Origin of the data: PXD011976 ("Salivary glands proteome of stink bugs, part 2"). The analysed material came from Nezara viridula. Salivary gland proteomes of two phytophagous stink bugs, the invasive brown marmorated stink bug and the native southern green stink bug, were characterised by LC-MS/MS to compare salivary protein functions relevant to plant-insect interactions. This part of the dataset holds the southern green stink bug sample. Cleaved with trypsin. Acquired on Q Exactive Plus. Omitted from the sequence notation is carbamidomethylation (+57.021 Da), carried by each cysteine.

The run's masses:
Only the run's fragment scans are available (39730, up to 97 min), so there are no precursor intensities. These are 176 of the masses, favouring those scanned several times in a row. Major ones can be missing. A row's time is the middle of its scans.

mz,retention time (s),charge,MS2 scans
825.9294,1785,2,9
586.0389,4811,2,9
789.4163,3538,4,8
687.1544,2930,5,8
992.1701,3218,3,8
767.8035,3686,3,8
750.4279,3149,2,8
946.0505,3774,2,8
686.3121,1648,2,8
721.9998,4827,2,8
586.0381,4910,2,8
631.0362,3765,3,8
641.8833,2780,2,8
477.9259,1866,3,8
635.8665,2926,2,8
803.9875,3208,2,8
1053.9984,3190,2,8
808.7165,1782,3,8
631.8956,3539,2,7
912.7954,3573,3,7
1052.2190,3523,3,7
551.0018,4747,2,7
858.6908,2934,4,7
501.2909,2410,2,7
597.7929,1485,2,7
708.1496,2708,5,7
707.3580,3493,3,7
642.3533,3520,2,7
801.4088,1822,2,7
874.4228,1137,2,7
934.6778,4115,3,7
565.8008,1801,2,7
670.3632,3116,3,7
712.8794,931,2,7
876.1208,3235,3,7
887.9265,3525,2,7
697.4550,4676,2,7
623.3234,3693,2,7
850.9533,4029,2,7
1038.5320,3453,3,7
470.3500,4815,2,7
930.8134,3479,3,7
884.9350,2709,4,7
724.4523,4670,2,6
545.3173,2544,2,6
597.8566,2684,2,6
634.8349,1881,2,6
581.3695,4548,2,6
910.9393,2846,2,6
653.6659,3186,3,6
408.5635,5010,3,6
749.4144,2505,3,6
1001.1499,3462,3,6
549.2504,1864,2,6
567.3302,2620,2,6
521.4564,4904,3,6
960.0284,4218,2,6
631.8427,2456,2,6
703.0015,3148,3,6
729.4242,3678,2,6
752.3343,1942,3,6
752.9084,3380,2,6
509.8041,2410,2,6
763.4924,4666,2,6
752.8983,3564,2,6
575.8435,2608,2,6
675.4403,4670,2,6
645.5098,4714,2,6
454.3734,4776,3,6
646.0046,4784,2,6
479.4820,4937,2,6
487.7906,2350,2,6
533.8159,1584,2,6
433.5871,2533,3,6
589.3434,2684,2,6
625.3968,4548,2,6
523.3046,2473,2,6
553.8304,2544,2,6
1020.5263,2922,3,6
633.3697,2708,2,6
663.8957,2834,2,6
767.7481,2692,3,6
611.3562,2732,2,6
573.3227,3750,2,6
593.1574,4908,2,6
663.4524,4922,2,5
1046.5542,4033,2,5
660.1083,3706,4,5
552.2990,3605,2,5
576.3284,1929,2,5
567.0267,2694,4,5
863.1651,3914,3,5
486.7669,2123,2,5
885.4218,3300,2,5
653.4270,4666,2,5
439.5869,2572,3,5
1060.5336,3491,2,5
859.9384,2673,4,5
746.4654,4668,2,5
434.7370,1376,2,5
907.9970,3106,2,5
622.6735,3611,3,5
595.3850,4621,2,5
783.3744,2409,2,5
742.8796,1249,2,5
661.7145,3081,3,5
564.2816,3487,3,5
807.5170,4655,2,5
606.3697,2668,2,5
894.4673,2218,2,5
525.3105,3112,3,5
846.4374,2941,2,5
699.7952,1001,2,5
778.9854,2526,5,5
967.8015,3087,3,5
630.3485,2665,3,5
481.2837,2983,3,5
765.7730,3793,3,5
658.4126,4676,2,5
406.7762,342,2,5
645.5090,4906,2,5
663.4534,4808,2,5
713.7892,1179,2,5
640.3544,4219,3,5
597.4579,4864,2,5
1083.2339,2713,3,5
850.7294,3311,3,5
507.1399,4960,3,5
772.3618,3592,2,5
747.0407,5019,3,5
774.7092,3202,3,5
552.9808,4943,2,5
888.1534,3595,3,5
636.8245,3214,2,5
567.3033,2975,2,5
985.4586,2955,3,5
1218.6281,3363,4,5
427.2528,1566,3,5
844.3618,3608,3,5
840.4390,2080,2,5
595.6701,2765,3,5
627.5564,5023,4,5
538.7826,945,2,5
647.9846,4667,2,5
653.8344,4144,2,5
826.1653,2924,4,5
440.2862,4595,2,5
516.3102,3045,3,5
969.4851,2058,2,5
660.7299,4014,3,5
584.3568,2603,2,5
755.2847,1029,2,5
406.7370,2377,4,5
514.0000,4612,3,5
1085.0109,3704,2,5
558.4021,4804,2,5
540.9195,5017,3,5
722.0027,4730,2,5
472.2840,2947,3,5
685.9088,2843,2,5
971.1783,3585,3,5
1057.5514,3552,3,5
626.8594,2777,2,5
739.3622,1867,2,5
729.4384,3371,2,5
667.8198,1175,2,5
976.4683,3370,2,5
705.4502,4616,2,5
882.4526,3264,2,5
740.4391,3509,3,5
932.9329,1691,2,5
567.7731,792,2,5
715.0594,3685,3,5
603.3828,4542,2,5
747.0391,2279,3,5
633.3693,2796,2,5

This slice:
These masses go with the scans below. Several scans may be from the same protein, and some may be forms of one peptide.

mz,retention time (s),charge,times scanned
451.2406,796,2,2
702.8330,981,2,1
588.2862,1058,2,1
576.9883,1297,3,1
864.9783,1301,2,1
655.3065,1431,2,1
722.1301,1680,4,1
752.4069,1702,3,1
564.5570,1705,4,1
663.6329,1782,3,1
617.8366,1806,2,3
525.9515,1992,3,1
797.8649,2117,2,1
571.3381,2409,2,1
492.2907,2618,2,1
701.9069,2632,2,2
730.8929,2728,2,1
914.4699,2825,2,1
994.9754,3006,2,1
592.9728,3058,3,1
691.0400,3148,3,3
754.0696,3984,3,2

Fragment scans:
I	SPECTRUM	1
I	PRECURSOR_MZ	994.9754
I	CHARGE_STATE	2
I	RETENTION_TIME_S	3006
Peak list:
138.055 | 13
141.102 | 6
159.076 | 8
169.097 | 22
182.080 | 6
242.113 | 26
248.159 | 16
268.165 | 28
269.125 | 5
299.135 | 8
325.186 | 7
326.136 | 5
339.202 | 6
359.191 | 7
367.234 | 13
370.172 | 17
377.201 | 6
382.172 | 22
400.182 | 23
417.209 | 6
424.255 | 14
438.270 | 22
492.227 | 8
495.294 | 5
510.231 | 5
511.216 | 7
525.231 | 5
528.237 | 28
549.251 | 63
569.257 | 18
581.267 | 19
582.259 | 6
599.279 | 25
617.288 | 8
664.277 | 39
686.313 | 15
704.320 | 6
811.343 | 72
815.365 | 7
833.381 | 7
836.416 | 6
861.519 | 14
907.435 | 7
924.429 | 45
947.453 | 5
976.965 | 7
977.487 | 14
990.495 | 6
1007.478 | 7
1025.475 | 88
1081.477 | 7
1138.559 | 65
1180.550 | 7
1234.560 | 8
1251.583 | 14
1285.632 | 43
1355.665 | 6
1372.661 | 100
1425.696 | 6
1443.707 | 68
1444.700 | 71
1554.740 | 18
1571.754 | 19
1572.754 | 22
Fragment matches:
248.159  y2 +TK
377.201  y3 +E
492.227  y4 +D
549.251  y5 +G
664.277  y6 +D
811.343  y7 +F
924.429  y8 +L
1025.475  y9 +T
1138.559  y10 +L
1285.632  y11 +F
1372.661  y12 +S
1443.707  y13 +A
1571.754  y14 +Q
159.076  b2 +GT
617.288  b7
704.320  b8 +S
359.191  y3-H2O
1425.696  y13-H2O
1554.740  y14-NH3
907.435  y17-NH3++
242.113  b3-H2O
299.135  b4-H2O
400.182  b5-H2O
528.237  b6-H2O
599.279  b7-H2O
686.313  b8-H2O
833.381  b9-H2O
947.453  b10-NH3
1444.700  y13 iso1
1572.754  y14 iso1
Candidate: GTTGTQASFLTLFDGDETK, near certain
Source protein: Adenylosuccinate lyase (NEZAVI_LOCUS2156, A0A9P0E6J9)

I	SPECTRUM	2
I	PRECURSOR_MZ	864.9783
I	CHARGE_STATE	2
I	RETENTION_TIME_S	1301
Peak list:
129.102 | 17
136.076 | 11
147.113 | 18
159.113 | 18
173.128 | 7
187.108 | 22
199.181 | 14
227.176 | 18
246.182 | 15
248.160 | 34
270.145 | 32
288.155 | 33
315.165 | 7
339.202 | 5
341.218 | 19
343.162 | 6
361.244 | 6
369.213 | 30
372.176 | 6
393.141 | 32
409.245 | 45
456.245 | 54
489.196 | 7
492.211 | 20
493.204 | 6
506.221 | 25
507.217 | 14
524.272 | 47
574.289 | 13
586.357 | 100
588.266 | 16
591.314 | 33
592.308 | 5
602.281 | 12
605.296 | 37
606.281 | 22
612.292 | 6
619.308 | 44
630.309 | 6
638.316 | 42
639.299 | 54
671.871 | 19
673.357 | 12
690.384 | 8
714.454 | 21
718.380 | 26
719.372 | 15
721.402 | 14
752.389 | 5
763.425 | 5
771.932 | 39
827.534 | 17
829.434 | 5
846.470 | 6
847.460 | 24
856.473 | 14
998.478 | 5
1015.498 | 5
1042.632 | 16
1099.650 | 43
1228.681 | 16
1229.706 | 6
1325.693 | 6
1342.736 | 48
Fragment matches:
147.113  y1 +K
248.160  y2 +T
361.244  y3 +I
586.357  y5 +PQ
714.454  y6 +K
827.534  y7 +L
1042.632  y9 +SQ
1099.650  y10 +G
1228.681  y11 +E
1342.736  y12 +N
671.871  y12++
721.402  y13++ +V
771.932  y14++ +T
187.108  b2 +SV
288.155  b3 +T
630.309  b6 +VNE
1015.498  b10
129.102  y1-H2O
1325.693  y12-NH3
763.425  y14-NH3++
270.145  b3-H2O
369.213  b4-H2O
612.292  b6-H2O
998.478  b10-NH3
159.113  a2
856.473  precursor-NH3++
315.165  internal TVN
339.202  internal PQI
343.162  internal VNE
Candidate: SVTVNEGSQLKPQITK, near certain
Source protein: Ribosomal protein eL8/eL30/eS12/Gadd45 domain-containing protein (NEZAVI_LOCUS10106, A0A9P0HG45)

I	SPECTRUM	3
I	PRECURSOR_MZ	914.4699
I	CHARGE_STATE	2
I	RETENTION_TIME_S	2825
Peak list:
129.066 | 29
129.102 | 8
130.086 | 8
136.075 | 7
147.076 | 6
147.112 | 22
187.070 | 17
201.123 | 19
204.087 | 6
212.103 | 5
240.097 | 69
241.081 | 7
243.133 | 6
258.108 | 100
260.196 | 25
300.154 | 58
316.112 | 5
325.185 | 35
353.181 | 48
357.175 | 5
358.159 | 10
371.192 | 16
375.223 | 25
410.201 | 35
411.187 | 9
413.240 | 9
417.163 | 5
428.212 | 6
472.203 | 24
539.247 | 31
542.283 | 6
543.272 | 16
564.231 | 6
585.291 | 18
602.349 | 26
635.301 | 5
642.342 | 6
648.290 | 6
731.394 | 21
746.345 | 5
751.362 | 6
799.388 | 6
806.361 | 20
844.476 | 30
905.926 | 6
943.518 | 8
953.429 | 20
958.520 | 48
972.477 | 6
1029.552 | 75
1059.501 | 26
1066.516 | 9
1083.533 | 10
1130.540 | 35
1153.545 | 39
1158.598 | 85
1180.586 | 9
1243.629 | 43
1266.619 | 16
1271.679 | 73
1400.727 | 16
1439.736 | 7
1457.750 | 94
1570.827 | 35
Fragment matches:
147.112  y1 +K
260.196  y2 +L
375.223  y3 +D
602.349  y5 +NL
731.394  y6 +E
844.476  y7 +L
958.520  y8 +N
1029.552  y9 +A
1158.598  y10 +E
1271.679  y11 +L
1400.727  y12 +E
1457.750  y13 +G
1570.827  y14 +I
258.108  b2 +EQ
371.192  b3 +I
428.212  b4 +G
799.388  b7 +ELE
129.102  y1-H2O
130.086  y1-NH3
1439.736  y13-H2O
240.097  b2-H2O
241.081  b2-NH3
353.181  b3-H2O
410.201  b4-H2O
411.187  b4-NH3
539.247  b5-H2O
187.070  internal GE
243.133  internal EL
300.154  internal IGE
357.175  internal NLE
413.240  internal IGEL
472.203  internal ENLD
Candidate: EQIGELEANLENLDLK, near certain
Source protein: Adenylosuccinate lyase (NEZAVI_LOCUS2156, A0A9P0E6J9)

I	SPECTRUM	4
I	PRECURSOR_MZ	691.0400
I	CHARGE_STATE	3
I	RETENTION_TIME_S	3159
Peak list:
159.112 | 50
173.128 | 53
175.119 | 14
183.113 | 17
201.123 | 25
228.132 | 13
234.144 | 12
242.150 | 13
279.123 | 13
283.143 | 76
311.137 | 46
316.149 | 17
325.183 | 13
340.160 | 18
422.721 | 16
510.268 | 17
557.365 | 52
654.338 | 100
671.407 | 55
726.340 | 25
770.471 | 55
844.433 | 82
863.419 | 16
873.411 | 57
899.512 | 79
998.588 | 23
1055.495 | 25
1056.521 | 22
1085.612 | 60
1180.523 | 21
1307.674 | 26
Fragment matches:
234.144  y2 +SK
557.365  y5 +PIL
671.407  y6 +N
770.471  y7 +V
899.512  y8 +E
998.588  y9 +V
1085.612  y10 +S
283.143  b3 +APN
510.268  b5 +QV
726.340  b7 +SE
873.411  b8 +F
1055.495  b10-H2O
173.128  internal IS-CO
183.113  internal IS-H2O
201.123  internal IS
228.132  internal QV
316.149  internal VSE
340.160  internal PNQ
Candidate: APNQVSEFISVEVNPILSK, near certain
Source protein: Adenylosuccinate lyase (NEZAVI_LOCUS2156, A0A9P0E6J9)

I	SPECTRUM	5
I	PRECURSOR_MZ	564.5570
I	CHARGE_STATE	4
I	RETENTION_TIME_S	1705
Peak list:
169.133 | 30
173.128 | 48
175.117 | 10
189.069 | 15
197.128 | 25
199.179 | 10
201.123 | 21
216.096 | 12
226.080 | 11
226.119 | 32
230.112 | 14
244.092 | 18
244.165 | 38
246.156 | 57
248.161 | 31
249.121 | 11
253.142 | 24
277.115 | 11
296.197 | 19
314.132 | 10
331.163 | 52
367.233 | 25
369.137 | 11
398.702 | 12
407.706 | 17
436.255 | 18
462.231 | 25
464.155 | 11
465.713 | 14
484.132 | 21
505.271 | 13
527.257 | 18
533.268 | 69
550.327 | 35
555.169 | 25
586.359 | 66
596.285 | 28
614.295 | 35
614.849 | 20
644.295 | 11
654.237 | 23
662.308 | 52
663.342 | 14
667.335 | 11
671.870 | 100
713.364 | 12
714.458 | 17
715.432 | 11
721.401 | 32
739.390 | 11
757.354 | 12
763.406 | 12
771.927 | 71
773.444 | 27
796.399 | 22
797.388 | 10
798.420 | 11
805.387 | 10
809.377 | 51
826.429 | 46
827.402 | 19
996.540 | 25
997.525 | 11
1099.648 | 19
Compared with scan 2, this peptide measures about 526.26 Da heavier. Shared peaks include scan 2's y2, y5, y6, y10, y12++, y13++ and y14++. Moved by the same mass: that scan's b2 to 713.364 (b7 here).
Fragment matches:
248.161  y2 +TK
586.359  y5 +PQI
714.458  y6 +K
1099.648  y10
550.327  y10++
614.849  y11++ +E
671.870  y12++ +N
721.401  y13++ +V
771.927  y14++ +T
197.128  b2 +PV
296.197  b3 +V
367.233  b4 +A
614.295  b6 +CS
713.364  b7 +V
763.406  y14-NH3++
596.285  b6-H2O
796.399  b8-H2O
826.429  b16-H2O++
169.133  a2
173.128  internal VT-CO
201.123  internal VT
216.096  internal SQ
226.080  internal NE-H2O
226.119  internal PQ
244.092  internal NE
Candidate: PVVACSVTVNEGSQLKPQITK, near certain
Source protein: Ribosomal protein eL8/eL30/eS12/Gadd45 domain-containing protein (NEZAVI_LOCUS10106, A0A9P0HG45)

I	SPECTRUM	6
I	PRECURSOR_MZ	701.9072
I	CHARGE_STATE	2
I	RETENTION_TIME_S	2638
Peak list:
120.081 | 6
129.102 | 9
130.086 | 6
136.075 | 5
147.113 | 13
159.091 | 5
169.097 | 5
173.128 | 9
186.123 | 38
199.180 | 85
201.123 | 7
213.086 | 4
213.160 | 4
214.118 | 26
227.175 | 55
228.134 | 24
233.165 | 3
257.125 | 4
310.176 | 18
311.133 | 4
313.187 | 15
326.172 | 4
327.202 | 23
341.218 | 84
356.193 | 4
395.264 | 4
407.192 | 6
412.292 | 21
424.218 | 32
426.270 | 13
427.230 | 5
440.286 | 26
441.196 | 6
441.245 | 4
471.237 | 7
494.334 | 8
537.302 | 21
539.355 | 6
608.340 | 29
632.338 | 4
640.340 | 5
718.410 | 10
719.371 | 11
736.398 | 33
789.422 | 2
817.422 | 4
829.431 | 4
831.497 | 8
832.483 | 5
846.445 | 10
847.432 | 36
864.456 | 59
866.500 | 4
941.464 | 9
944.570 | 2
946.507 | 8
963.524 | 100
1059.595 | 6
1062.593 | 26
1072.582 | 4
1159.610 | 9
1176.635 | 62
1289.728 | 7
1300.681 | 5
Fragment matches:
147.113  y1 +K
310.176  y2 +Y
424.218  y3 +N
537.302  y4 +L
608.340  y5 +A
736.398  y6 +Q
864.456  y7 +Q
963.524  y8 +V
1062.593  y9 +V
1176.635  y10 +N
1289.728  y11 +L
227.175  b2 +IL
341.218  b3 +N
440.286  b4 +V
539.355  b5 +V
866.500  b8 +QQA
129.102  y1-H2O
130.086  y1-NH3
407.192  y3-NH3
719.371  y6-NH3
847.432  y7-NH3
1159.610  y10-NH3
199.180  a2
412.292  a4
186.123  internal NV-CO
214.118  internal NV
228.134  internal LN
257.125  internal QQ
313.187  internal NVV
327.202  internal LNV
356.193  internal VQQ
426.270  internal LNVV
427.230  internal VQQA
441.245  internal NVVQ
136.075  Imm-Y
Candidate: ILNVVQQALNYK, near certain
Source protein: Ribosomal protein eL8/eL30/eS12/Gadd45 domain-containing protein (NEZAVI_LOCUS10106, A0A9P0HG45)

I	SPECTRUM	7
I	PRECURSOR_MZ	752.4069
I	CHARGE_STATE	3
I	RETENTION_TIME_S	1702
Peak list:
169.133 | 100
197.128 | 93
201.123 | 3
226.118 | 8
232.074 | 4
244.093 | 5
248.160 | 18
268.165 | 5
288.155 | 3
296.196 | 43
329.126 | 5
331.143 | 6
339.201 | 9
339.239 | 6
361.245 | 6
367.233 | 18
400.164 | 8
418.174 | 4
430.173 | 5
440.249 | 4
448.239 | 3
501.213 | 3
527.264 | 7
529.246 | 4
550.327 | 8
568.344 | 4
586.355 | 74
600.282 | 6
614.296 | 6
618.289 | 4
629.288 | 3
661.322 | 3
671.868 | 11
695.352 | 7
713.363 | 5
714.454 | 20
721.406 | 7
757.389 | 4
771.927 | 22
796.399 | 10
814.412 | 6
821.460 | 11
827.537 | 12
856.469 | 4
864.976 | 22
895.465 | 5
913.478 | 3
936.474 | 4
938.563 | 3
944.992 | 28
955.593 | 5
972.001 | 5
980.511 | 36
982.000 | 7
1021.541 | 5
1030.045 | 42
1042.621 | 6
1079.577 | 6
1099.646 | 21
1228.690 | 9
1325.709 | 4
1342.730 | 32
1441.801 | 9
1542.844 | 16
The same neutral mass as scan 5, at another charge and at about the same time. The peaks in common include that scan's y2, y5, y6, y10, y10++, y12++, y13++ and y14++.
Fragment matches:
248.160  y2 +TK
361.245  y3 +I
586.355  y5 +PQ
714.454  y6 +K
827.537  y7 +L
955.593  y8 +Q
1042.621  y9 +S
1099.646  y10 +G
550.327  y10++
1228.690  y11 +E
1342.730  y12 +N
671.868  y12++
1441.801  y13 +V
721.406  y13++
1542.844  y14 +T
771.927  y14++
821.460  y15++ +V
864.976  y16++ +S
944.992  y17++ +C
980.511  y18++ +A
1030.045  y19++ +V
1079.577  y20++ +V
197.128  b2 +PV
296.196  b3 +V
367.233  b4 +A
527.264  b5 +C
614.296  b6 +S
713.363  b7 +V
814.412  b8 +T
913.478  b9 +V
568.344  y5-H2O
938.563  y8-NH3
1325.709  y12-NH3
856.469  y16-NH3++
936.474  y17-NH3++
972.001  y18-NH3++
1021.541  y19-NH3++
695.352  b7-H2O
796.399  b8-H2O
895.465  b9-H2O
169.133  a2
339.239  a4
201.123  internal VT
226.118  internal PQ
232.074  internal AC
244.093  internal NE
288.155  internal SVT
331.143  internal VAC
339.201  internal PQI
418.174  internal VACS
440.249  internal PQIT
Candidate: PVVACSVTVNEGSQLKPQITK, near certain
Source protein: Ribosomal protein eL8/eL30/eS12/Gadd45 domain-containing protein (NEZAVI_LOCUS10106, A0A9P0HG45)

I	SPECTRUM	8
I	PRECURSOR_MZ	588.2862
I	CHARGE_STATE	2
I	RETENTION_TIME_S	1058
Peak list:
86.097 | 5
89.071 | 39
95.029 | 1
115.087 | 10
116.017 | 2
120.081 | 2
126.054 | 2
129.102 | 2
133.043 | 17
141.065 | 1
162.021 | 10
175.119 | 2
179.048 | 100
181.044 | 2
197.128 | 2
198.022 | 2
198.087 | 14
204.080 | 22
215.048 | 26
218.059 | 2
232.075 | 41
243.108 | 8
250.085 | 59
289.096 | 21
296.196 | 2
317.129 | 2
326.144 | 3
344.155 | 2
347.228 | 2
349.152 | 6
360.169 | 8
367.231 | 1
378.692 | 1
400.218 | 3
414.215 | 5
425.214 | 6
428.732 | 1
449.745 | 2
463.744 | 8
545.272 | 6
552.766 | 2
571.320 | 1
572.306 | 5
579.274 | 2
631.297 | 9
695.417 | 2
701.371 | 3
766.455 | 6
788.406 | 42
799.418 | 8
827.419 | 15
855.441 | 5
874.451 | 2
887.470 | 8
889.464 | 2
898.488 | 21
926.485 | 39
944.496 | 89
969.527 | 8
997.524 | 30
Fragment matches:
179.048  y1 +C
250.085  y2 +A
349.152  y3 +V
545.272  y5 +PV
701.371  y6 +R
788.406  y7 +S
887.470  y8 +V
944.496  y9 +G
552.766  y10++ +C
232.075  b2 +AC
289.096  b3 +G
631.297  b6 +VSR
827.419  b8 +PV
414.215  b8++
926.485  b9 +V
463.744  b9++
997.524  b10 +A
204.080  a2
799.418  a8
898.488  a9
969.527  a10
579.274  precursor-H2O++
197.128  internal PV
218.059  internal CG
296.196  internal PVV
317.129  internal CGV
367.231  internal PVVA
133.043  Imm-C(cam)
Candidate: ACGVSRPVVAC, near certain
Source protein: Ribosomal protein eL8/eL30/eS12/Gadd45 domain-containing protein (NEZAVI_LOCUS10106, A0A9P0HG45)

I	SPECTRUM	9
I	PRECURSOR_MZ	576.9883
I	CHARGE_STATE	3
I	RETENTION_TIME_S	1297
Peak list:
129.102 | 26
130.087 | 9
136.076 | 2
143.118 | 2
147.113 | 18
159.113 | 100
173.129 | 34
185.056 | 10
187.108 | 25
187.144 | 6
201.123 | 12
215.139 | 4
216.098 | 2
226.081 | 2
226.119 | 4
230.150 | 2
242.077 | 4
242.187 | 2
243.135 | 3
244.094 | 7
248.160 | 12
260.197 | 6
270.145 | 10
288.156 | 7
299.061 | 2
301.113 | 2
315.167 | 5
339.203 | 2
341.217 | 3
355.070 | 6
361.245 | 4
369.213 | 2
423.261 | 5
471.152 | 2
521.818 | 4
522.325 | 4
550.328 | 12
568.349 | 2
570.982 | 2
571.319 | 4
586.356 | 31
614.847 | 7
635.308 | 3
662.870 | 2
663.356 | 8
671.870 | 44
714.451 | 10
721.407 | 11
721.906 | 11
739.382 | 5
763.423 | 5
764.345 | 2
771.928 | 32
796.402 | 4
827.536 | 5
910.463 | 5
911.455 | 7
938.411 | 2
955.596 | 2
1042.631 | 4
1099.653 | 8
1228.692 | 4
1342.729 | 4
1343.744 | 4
The same neutral mass as scan 2, in a different charge state and at about the same time. The peaks in common include scan 2's y7, y9, y10, y11, y12, y12++, y13++ and y14++.
Fragment matches:
147.113  y1 +K
248.160  y2 +T
361.245  y3 +I
586.356  y5 +PQ
714.451  y6 +K
827.536  y7 +L
955.596  y8 +Q
1042.631  y9 +S
521.818  y9++
1099.653  y10 +G
550.328  y10++
1228.692  y11 +E
614.847  y11++
1342.729  y12 +N
671.870  y12++
721.407  y13++ +V
771.928  y14++ +T
187.108  b2 +SV
288.156  b3 +T
129.102  y1-H2O
130.087  y1-NH3
230.150  y2-H2O
568.349  y5-H2O
662.870  y12-H2O++
663.356  y12-NH3++
763.423  y14-NH3++
270.145  b3-H2O
369.213  b4-H2O
159.113  a2
570.982  precursor-H2O+++
571.319  precursor-NH3+++
173.129  internal VT-CO
187.144  internal IT-CO
201.123  internal VT
215.139  internal IT
216.098  internal SQ
226.081  internal NE-H2O
226.119  internal PQ
242.187  internal LK
244.094  internal NE
301.113  internal NEG
315.167  internal TVN
339.203  internal PQI
522.325  y9++ iso1
721.906  y13++ iso1
1343.744  y12 iso1
Candidate: SVTVNEGSQLKPQITK, near certain
Source protein: Ribosomal protein eL8/eL30/eS12/Gadd45 domain-containing protein (NEZAVI_LOCUS10106, A0A9P0HG45)

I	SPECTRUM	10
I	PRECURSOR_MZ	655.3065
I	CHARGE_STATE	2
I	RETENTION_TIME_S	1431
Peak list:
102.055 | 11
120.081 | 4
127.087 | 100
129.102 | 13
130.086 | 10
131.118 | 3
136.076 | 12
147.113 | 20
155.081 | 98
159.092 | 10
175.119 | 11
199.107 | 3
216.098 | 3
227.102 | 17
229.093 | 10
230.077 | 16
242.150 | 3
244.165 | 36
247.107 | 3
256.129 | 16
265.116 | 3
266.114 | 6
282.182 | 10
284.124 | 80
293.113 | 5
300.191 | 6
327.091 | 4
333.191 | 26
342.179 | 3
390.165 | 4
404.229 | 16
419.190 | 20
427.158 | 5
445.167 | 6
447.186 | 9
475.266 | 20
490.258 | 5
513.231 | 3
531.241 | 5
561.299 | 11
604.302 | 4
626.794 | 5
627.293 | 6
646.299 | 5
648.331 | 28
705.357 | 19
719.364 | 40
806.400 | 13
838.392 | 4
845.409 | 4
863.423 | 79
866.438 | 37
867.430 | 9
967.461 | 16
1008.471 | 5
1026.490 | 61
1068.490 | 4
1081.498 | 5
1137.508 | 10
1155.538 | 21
Fragment matches:
147.113  y1 +K
333.191  y2 +W
404.229  y3 +A
475.266  y4 +A
604.302  y5 +E
705.357  y6 +T
806.400  y7 +T
863.423  y8 +G
1026.490  y9 +Y
1155.538  y10 +E
626.794  y11++ +P
155.081  b2 +GP
284.124  b3 +E
447.186  b4 +Y
129.102  y1-H2O
130.086  y1-NH3
845.409  y8-H2O
1008.471  y9-H2O
1137.508  y10-H2O
266.114  b3-H2O
127.087  a2
256.129  a3
419.190  a4
646.299  precursor-H2O++
199.107  internal PE-CO
227.102  internal PE
265.116  internal EY-CO
293.113  internal EY
390.165  internal PEY
102.055  Imm-E
136.076  Imm-Y
159.092  Imm-W
627.293  y11++ iso1
Candidate: GPEYGTTEAAWK, near certain
Source protein: Protein kinase C and casein kinase substrate in neurons protein 2 (NEZAVI_LOCUS4768, A0A9P0EFV7)
Likely interfering peptide: DNNTFASASLDR [z=2] - y1 175.119, b2 230.077, b4 445.167, y4 490.258, y5 561.299, y6 648.331, y7 719.364, y8 866.438

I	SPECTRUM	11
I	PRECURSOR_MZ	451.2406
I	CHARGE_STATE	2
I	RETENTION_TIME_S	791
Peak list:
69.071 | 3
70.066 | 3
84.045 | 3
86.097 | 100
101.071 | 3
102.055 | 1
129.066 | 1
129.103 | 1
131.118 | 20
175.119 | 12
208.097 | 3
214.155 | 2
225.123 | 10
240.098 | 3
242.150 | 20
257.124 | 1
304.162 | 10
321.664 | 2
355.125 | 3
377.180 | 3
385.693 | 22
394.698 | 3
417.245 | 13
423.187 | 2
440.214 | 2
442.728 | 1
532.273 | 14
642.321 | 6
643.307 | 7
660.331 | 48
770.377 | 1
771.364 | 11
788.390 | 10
Fragment matches:
175.119  y1 +R
304.162  y2 +E
417.245  y3 +I
532.273  y4 +D
660.331  y5 +Q
788.390  y6 +Q
394.698  y6++
242.150  b2 +IQ
642.321  y5-H2O
643.307  y5-NH3
321.664  y5-H2O++
770.377  y6-H2O
771.364  y6-NH3
385.693  y6-H2O++
225.123  b2-NH3
214.155  a2
442.728  precursor-NH3++
257.124  internal QQ
84.045  Imm-E-H2O
86.097  Imm-L/I
101.071  Imm-Q
102.055  Imm-E
Candidate: IQQDIER, near certain
Source protein: Ribosomal protein eL8/eL30/eS12/Gadd45 domain-containing protein (NEZAVI_LOCUS10106, A0A9P0HG45)

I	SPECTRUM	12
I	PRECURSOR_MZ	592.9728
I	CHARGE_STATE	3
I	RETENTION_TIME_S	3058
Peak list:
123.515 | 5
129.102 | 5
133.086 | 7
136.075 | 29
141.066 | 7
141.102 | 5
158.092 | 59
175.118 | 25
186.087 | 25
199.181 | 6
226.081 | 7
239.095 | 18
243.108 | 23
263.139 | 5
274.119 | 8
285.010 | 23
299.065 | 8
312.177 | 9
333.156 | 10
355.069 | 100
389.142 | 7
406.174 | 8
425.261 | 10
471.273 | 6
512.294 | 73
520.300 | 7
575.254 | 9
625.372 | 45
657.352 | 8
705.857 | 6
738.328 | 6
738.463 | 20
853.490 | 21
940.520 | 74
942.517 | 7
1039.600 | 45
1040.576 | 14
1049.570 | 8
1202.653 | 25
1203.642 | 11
Fragment matches:
175.118  y1 +R
312.177  y2 +H
425.261  y3 +L
512.294  y4 +S
625.372  y5 +I
738.463  y6 +L
853.490  y7 +D
940.520  y8 +S
1039.600  y9 +V
520.300  y9++
1202.653  y10 +Y
186.087  b2 +NA
333.156  b3 +F
575.254  b5 +NQ
738.328  b6 +Y
657.352  y11-NH3++
158.092  a2
243.108  internal NQ
263.139  internal YV
406.174  internal NQY
136.075  Imm-Y
Candidate: NAFNQYVSDLISLHR, near certain
Source protein: Polypeptide N-acetylgalactosaminyltransferase (NEZAVI_LOCUS6854, A0A9P0H7I8)

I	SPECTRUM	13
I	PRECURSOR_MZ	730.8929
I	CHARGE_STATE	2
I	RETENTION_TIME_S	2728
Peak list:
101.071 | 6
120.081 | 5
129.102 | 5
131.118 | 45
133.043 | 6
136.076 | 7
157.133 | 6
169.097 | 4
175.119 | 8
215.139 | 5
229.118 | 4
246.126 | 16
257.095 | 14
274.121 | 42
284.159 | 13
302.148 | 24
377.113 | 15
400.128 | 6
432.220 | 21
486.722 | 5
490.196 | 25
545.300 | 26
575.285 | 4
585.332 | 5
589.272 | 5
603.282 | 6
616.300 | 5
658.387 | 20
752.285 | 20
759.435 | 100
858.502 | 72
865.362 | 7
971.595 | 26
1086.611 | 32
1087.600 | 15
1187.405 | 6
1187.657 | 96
Fragment matches:
175.119  y1 +R
432.220  y3 +QE
545.300  y4 +I
658.387  y5 +L
759.435  y6 +T
858.502  y7 +V
971.595  y8 +L
1086.611  y9 +D
1187.657  y10 +T
274.121  b2 +LC
490.196  b4 +TD
603.282  b5 +L
585.332  y10-H2O++
246.126  a2
575.285  a5
215.139  internal TL
229.118  internal DL
377.113  internal CTD
101.071  Imm-Q
133.043  Imm-C(cam)
Candidate: LCTDLVTLIQER, near certain
Source protein: Protein kinase C and casein kinase substrate in neurons protein 2 (NEZAVI_LOCUS4768, A0A9P0EFV7)

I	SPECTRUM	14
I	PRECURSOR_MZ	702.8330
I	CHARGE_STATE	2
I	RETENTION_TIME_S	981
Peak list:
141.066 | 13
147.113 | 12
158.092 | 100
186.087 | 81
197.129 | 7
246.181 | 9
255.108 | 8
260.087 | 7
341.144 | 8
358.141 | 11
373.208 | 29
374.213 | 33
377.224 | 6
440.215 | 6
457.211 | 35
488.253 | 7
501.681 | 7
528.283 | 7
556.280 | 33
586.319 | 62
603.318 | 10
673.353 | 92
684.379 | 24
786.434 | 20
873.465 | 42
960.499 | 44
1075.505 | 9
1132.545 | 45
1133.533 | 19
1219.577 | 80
Fragment matches:
147.113  y1 +K
246.181  y2 +V
586.319  y5 +PDQ
673.353  y6 +S
786.434  y7 +I
873.465  y8 +S
960.499  y9 +S
1132.545  y11 +GD
1219.577  y12 +S
186.087  b2 +NA
255.108  b3-H2O
158.092  a2
260.087  internal SGD
341.144  internal PDQ
440.215  internal PDQV
Candidate: NASGDSSISPDQVK, near certain
Source protein: Protein kinase C and casein kinase substrate in neurons protein 2 (NEZAVI_LOCUS4768, A0A9P0EFV7)

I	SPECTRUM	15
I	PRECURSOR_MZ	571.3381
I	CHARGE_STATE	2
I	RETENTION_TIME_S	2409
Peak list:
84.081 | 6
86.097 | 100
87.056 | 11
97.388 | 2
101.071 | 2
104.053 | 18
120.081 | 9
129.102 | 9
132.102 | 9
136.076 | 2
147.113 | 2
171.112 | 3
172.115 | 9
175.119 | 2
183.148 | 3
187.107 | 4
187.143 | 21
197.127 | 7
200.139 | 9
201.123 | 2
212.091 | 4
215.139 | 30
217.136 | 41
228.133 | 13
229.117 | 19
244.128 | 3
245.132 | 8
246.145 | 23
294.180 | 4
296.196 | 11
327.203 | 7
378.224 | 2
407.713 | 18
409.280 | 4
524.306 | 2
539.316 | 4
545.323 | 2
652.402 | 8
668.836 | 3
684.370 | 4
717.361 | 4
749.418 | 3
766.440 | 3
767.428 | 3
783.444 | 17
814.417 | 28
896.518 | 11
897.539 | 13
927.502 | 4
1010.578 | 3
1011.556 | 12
Fragment matches:
132.102  y1 +I
246.145  y2 +N
897.539  y8
245.132  b2 +MI
684.370  b6
783.444  b7 +V
896.518  b8 +L
1010.578  b9 +N
228.133  y2-H2O
229.117  y2-NH3
217.136  a2
197.127  internal PV
244.128  internal DK
296.196  internal PVV
327.203  internal VLN
409.280  internal PVVL
84.081  Imm-K-NH3
86.097  Imm-L/I
87.056  Imm-N
104.053  Imm-M
Candidate: MIDKPVVLNI, toss-up
Source protein: Adenylosuccinate lyase (NEZAVI_LOCUS2156, A0A9P0E6J9), if the peptide is right

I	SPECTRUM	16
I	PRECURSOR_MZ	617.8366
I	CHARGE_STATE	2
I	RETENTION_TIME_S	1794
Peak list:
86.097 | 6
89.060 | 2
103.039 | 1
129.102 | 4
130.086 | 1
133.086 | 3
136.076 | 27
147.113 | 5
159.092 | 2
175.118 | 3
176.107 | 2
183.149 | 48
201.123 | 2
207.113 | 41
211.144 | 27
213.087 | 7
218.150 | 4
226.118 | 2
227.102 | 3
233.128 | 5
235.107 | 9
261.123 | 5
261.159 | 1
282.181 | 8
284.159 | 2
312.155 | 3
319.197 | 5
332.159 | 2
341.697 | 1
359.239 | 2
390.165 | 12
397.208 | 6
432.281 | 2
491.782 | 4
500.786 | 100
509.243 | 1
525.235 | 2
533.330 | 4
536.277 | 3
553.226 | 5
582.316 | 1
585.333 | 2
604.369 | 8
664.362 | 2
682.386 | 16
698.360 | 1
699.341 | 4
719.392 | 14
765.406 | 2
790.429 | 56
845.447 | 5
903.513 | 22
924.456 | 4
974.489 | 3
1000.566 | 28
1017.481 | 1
Fragment matches:
147.113  y1 +K
218.150  y2 +A
319.197  y3 +T
432.281  y4 +L
533.330  y5 +T
604.369  y6 +A
719.392  y7 +D
790.429  y8 +A
903.513  y9 +L
1000.566  y10 +P
500.786  y10++
582.316  y11++ +Y
235.107  b2 +AY
332.159  b3 +P
129.102  y1-H2O
130.086  y1-NH3
201.123  y2-NH3
491.782  y10-H2O++
207.113  a2
183.149  internal PL-CO
211.144  internal PL
233.128  internal YP-CO
261.123  internal YP
282.181  internal PLA
397.208  internal PLAD
86.097  Imm-L/I
136.076  Imm-Y
Candidate: AYPLADATLTAK, near certain
Source protein: Ribosomal protein eL8/eL30/eS12/Gadd45 domain-containing protein (NEZAVI_LOCUS10106, A0A9P0HG45)

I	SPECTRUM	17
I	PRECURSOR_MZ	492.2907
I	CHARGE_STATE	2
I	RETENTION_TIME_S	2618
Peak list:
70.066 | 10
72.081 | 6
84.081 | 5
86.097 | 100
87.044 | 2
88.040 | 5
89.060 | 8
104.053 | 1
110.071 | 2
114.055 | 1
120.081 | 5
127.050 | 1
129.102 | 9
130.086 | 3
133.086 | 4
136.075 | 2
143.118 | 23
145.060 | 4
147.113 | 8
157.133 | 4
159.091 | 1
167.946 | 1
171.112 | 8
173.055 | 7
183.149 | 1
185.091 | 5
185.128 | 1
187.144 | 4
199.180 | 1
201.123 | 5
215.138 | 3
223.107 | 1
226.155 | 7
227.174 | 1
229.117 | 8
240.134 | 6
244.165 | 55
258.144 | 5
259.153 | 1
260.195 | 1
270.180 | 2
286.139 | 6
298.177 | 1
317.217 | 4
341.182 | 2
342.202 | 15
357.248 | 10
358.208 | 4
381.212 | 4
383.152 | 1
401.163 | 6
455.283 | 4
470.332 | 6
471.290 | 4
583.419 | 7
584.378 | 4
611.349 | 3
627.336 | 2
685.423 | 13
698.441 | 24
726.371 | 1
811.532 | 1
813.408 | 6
Fragment matches:
147.113  y1 +K
244.165  y2 +P
357.248  y3 +L
470.332  y4 +L
583.419  y5 +I
698.441  y6 +D
811.532  y7 +L
173.055  b2 +DG
286.139  b3 +L
401.163  b4 +D
627.336  b6 +IL
129.102  y1-H2O
130.086  y1-NH3
226.155  y2-H2O
383.152  b4-H2O
88.040  a1
145.060  a2
258.144  a3
143.118  internal GL-CO
171.112  internal GL
199.180  internal IL-CO
201.123  internal LD-CO
227.174  internal IL
229.117  internal LD
342.202  internal LDI
455.283  internal LDIL
70.066  Imm-P
84.081  Imm-K-NH3
86.097  Imm-L/I
Candidate: DGLDILLPK, near certain
Source protein: Adenylosuccinate lyase (NEZAVI_LOCUS2156, A0A9P0E6J9)

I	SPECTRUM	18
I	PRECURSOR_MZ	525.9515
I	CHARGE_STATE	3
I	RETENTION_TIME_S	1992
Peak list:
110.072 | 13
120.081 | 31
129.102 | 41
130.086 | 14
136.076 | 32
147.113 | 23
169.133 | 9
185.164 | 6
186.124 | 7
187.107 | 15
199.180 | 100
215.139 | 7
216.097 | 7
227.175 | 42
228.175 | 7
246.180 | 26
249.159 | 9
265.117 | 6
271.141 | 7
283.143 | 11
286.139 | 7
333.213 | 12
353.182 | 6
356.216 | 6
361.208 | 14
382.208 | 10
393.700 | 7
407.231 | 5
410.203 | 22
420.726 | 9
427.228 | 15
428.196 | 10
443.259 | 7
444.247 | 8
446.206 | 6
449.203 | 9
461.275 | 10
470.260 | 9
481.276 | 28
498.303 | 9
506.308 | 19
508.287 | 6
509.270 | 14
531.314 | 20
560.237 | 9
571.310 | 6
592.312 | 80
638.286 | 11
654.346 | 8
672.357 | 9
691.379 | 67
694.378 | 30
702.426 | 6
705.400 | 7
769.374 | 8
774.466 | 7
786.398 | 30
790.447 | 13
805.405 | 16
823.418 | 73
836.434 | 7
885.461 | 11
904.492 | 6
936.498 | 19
Fragment matches:
147.113  y1 +K
246.180  y2 +V
333.213  y3 +S
461.275  y4 +Q
592.312  y5 +M
691.379  y6 +V
790.447  y7 +V
904.492  y8 +N
571.310  b5
672.357  b6 +T
786.398  b7 +N
393.700  b7++
885.461  b8 +V
129.102  y1-H2O
130.086  y1-NH3
443.259  y4-H2O
444.247  y4-NH3
654.346  b6-H2O
769.374  b7-NH3
446.206  internal VMQS
Candidate: VKDDLTNVVMQSVK, near certain
Source protein: Protein kinase C and casein kinase substrate in neurons protein 2 (NEZAVI_LOCUS4768, A0A9P0EFV7)

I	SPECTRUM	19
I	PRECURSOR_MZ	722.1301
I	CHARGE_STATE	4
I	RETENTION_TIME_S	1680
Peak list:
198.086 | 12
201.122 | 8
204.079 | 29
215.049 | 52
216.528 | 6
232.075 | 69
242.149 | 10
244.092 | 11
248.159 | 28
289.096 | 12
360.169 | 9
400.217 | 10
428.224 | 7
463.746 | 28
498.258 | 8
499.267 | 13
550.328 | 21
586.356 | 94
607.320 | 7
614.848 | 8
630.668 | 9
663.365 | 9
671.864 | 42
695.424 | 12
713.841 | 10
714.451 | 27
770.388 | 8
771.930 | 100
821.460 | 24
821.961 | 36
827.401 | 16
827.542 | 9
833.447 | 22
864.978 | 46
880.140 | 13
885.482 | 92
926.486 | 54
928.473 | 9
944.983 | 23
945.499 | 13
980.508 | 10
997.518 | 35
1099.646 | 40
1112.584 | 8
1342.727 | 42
Compared with scan 5, the neutral mass is about 630.29 Da heavier. The peaks in common include that scan's y2, y5, y6, y10, y10++, y11++, y12++ and y14++. Shifted by that mass: scan 5's b3 to 926.486 (b9 here), b4 to 997.518 (b10 here).
Fragment matches:
248.159  y2 +TK
586.356  y5 +PQI
714.451  y6 +K
827.542  y7 +L
1099.646  y10 +GSQ
550.328  y10++
614.848  y11++ +E
1342.727  y12 +N
671.864  y12++
771.930  y14++ +TV
821.460  y15++ +V
864.978  y16++ +S
944.983  y17++ +C
980.508  y18++ +A
833.447  y23+++
885.482  y25+++ +GV
232.075  b2 +AC
289.096  b3 +G
926.486  b9
463.746  b9++
997.518  b10 +A
499.267  b10++
663.365  y12-NH3++
713.841  b14-H2O++
204.079  a2
201.122  internal VT
242.149  internal QL
244.092  internal NE
821.961  y15++ iso1
Candidate: ACGVSRPVVACSVTVNEGSQLKPQITK, near certain
Source protein: Ribosomal protein eL8/eL30/eS12/Gadd45 domain-containing protein (NEZAVI_LOCUS10106, A0A9P0HG45)

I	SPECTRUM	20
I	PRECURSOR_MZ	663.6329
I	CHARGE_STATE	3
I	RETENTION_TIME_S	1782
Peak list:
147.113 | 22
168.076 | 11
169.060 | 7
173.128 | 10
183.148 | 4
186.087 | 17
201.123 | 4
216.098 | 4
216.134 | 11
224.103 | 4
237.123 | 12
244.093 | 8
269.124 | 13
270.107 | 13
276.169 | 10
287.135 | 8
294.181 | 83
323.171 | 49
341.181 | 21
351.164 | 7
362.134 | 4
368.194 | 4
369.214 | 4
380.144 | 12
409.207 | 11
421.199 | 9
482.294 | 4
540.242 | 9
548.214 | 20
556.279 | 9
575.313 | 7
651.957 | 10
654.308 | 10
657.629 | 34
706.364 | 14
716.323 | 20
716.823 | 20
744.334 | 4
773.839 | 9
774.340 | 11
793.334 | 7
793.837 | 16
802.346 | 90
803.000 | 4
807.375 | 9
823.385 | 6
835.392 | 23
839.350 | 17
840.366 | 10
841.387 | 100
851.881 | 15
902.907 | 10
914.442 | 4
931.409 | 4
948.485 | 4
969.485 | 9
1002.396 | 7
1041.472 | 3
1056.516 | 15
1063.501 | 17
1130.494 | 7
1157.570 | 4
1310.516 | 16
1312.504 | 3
Fragment matches:
147.113  y1 +K
294.181  y2 +F
409.207  y3 +D
556.279  y4 +F
744.334  y6 +GM
841.387  y7 +P
421.199  y7++
969.485  y8 +K
1056.516  y9 +S
1157.570  y10 +T
716.323  y12++ +CN
773.839  y13++ +D
802.346  y14++ +G
851.881  y15++ +V
186.087  b2 +QG
287.135  b3 +T
276.169  y2-H2O
823.385  y7-H2O
793.334  y14-H2O++
793.837  y14-NH3++
168.076  b2-H2O
169.060  b2-NH3
269.124  b3-H2O
270.107  b3-NH3
368.194  b4-H2O
540.242  b6-H2O
1002.396  b10-H2O
1130.494  b11-H2O
839.350  b16-H2O++
657.629  precursor-H2O+++
173.128  internal TV-CO
201.123  internal TV
216.098  internal NT
216.134  internal SK
548.214  internal PGMFD
716.823  y12++ iso1
774.340  y13++ iso1
Candidate: QGTVGDCNTSKPGMFDFK, near certain
Source protein: ACB domain-containing protein (NEZAVI_LOCUS6538, A0A9P0H6T8)

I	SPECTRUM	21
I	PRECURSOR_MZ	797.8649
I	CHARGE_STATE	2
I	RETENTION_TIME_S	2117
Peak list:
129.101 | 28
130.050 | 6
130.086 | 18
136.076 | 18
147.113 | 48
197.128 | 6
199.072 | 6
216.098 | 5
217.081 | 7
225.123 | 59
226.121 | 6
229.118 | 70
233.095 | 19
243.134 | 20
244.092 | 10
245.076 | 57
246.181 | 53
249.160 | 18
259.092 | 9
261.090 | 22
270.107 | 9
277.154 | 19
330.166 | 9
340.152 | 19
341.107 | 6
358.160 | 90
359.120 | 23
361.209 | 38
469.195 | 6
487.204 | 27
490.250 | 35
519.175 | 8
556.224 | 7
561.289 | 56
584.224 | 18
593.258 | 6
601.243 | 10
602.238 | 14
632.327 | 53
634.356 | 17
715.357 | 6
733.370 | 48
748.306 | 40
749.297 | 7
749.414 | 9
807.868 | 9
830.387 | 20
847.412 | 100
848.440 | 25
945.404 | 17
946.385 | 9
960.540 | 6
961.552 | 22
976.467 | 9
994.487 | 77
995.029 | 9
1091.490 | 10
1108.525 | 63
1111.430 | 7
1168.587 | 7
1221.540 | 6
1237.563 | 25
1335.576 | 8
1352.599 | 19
Fragment matches:
147.113  y1 +K
246.181  y2 +V
361.209  y3 +D
490.250  y4 +E
561.289  y5 +A
632.327  y6 +A
733.370  y7 +T
847.412  y8 +N
994.487  y9 +F
1108.525  y10 +N
1237.563  y11 +E
1352.599  y12 +D
130.050  b1 +[Acetyl]-S
243.134  b2 +L
358.160  b3 +D
487.204  b4 +E
601.243  b5 +N
748.306  b6 +F
129.101  y1-H2O
130.086  y1-NH3
715.357  y7-H2O
830.387  y8-NH3
976.467  y9-H2O
1091.490  y10-NH3
1335.576  y12-NH3
225.123  b2-H2O
340.152  b3-H2O
469.195  b4-H2O
584.224  b5-NH3
945.404  b8-H2O
946.385  b8-NH3
330.166  a3
216.098  internal NT
217.081  internal DE-CO
229.118  internal LD
244.092  internal EN
245.076  internal DE
341.107  internal DEN-H2O
359.120  internal DEN
Candidate: [Acetyl]-SLDENFNTAAEDVK, near certain
Source protein: ACB domain-containing protein (NEZAVI_LOCUS6538, A0A9P0H6T8)

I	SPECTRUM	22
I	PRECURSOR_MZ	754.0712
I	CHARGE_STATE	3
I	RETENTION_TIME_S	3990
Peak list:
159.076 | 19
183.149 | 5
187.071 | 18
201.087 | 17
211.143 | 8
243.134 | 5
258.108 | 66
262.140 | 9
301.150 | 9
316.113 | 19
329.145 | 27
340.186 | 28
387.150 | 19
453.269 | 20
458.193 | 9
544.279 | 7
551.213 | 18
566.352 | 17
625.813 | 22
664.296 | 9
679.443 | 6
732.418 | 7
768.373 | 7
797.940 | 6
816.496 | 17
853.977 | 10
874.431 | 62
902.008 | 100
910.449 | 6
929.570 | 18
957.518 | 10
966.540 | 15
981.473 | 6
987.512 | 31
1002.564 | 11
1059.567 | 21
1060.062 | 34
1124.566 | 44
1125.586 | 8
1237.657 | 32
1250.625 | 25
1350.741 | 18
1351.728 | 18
Fragment matches:
262.140  y2 +DK
551.213  y4 +CE
664.296  y5 +L
874.431  y7 +PL
987.512  y8 +L
1124.566  y9 +H
1237.657  y10 +L
1350.741  y11 +L
732.418  y12++ +I
902.008  y15++ +PLE
1059.567  y18++ +DAE
258.108  b3 +AAD
329.145  b4 +A
458.193  b5 +E
910.449  b9
957.518  y16-H2O++
301.150  a4
159.076  internal AD-CO
183.149  internal PL-CO
187.071  internal AD
201.087  internal AE
211.143  internal PL
243.134  internal LE
316.113  internal DAE
340.186  internal EPL
387.150  internal ADAE
453.269  internal PLEI
566.352  internal PLEIL
679.443  internal PLEILL
1060.062  y18++ iso1
Candidate: AADAEPLEILLHLPLLCEDK, near certain
Source protein: Ribosomal protein eL8/eL30/eS12/Gadd45 domain-containing protein (NEZAVI_LOCUS10106, A0A9P0HG45)

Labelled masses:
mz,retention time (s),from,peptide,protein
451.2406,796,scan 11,IQQDIER,Ribosomal protein eL8/eL30/eS12/Gadd45 domain-containing protein (A0A9P0HG45)
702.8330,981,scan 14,NASGDSSISPDQVK,Protein kinase C and casein kinase substrate in neurons protein 2 (A0A9P0EFV7)
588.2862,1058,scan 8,ACGVSRPVVAC,Ribosomal protein eL8/eL30/eS12/Gadd45 domain-containing protein (A0A9P0HG45)
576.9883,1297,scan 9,SVTVNEGSQLKPQITK,Ribosomal protein eL8/eL30/eS12/Gadd45 domain-containing protein (A0A9P0HG45)
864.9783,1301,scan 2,SVTVNEGSQLKPQITK,Ribosomal protein eL8/eL30/eS12/Gadd45 domain-containing protein (A0A9P0HG45)
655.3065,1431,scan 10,GPEYGTTEAAWK,Protein kinase C and casein kinase substrate in neurons protein 2 (A0A9P0EFV7)
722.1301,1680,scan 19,ACGVSRPVVACSVTVNEGSQLKPQITK,Ribosomal protein eL8/eL30/eS12/Gadd45 domain-containing protein (A0A9P0HG45)
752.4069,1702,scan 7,PVVACSVTVNEGSQLKPQITK,Ribosomal protein eL8/eL30/eS12/Gadd45 domain-containing protein (A0A9P0HG45)
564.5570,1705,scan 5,PVVACSVTVNEGSQLKPQITK,Ribosomal protein eL8/eL30/eS12/Gadd45 domain-containing protein (A0A9P0HG45)
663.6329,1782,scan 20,QGTVGDCNTSKPGMFDFK,ACB domain-containing protein (A0A9P0H6T8)
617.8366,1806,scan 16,AYPLADATLTAK,Ribosomal protein eL8/eL30/eS12/Gadd45 domain-containing protein (A0A9P0HG45)
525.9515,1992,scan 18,VKDDLTNVVMQSVK,Protein kinase C and casein kinase substrate in neurons protein 2 (A0A9P0EFV7)
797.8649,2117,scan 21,[Acetyl]-SLDENFNTAAEDVK,ACB domain-containing protein (A0A9P0H6T8)
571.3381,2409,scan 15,MIDKPVVLNI (uncertain),"Adenylosuccinate lyase (A0A9P0E6J9), if the peptide is right"
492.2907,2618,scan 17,DGLDILLPK,Adenylosuccinate lyase (A0A9P0E6J9)
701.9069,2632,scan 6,ILNVVQQALNYK,Ribosomal protein eL8/eL30/eS12/Gadd45 domain-containing protein (A0A9P0HG45)
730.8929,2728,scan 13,LCTDLVTLIQER,Protein kinase C and casein kinase substrate in neurons protein 2 (A0A9P0EFV7)
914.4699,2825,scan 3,EQIGELEANLENLDLK,Adenylosuccinate lyase (A0A9P0E6J9)
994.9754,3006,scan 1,GTTGTQASFLTLFDGDETK,Adenylosuccinate lyase (A0A9P0E6J9)
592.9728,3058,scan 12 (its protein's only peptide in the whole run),NAFNQYVSDLISLHR,Polypeptide N-acetylgalactosaminyltransferase (A0A9P0H7I8) (rests on one peptide)
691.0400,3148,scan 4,APNQVSEFISVEVNPILSK,Adenylosuccinate lyase (A0A9P0E6J9)
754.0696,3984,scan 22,AADAEPLEILLHLPLLCEDK,Ribosomal protein eL8/eL30/eS12/Gadd45 domain-containing protein (A0A9P0HG45)

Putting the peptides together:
- Scans 1, 3, 4 and 17: 4 peptides of Adenylosuccinate lyase (NEZAVI_LOCUS2156, A0A9P0E6J9). These scans cover residues 52-67, 118-126, 192-210 and 445-463 of its 477 residues. Scan 15 may belong here too.
- Scans 2, 5, 6, 7, 8, 9, 11, 16, 19 and 22: 8 peptides of Ribosomal protein eL8/eL30/eS12/Gadd45 domain-containing protein (NEZAVI_LOCUS10106, A0A9P0HG45). These scans cover residues 9-32, 56-75 and 91-124 of its 127 residues.
- Scans 10, 13, 14 and 18: 4 peptides of Protein kinase C and casein kinase substrate in neurons protein 2 (NEZAVI_LOCUS4768, A0A9P0EFV7). These scans cover residues 36-47, 72-83, 99-112 and 173-186 of its 478 residues.
- Scans 20 and 21: 2 peptides of ACB domain-containing protein (NEZAVI_LOCUS6538, A0A9P0H6T8). These scans cover residues 2-15 and 35-52 of its 89 residues.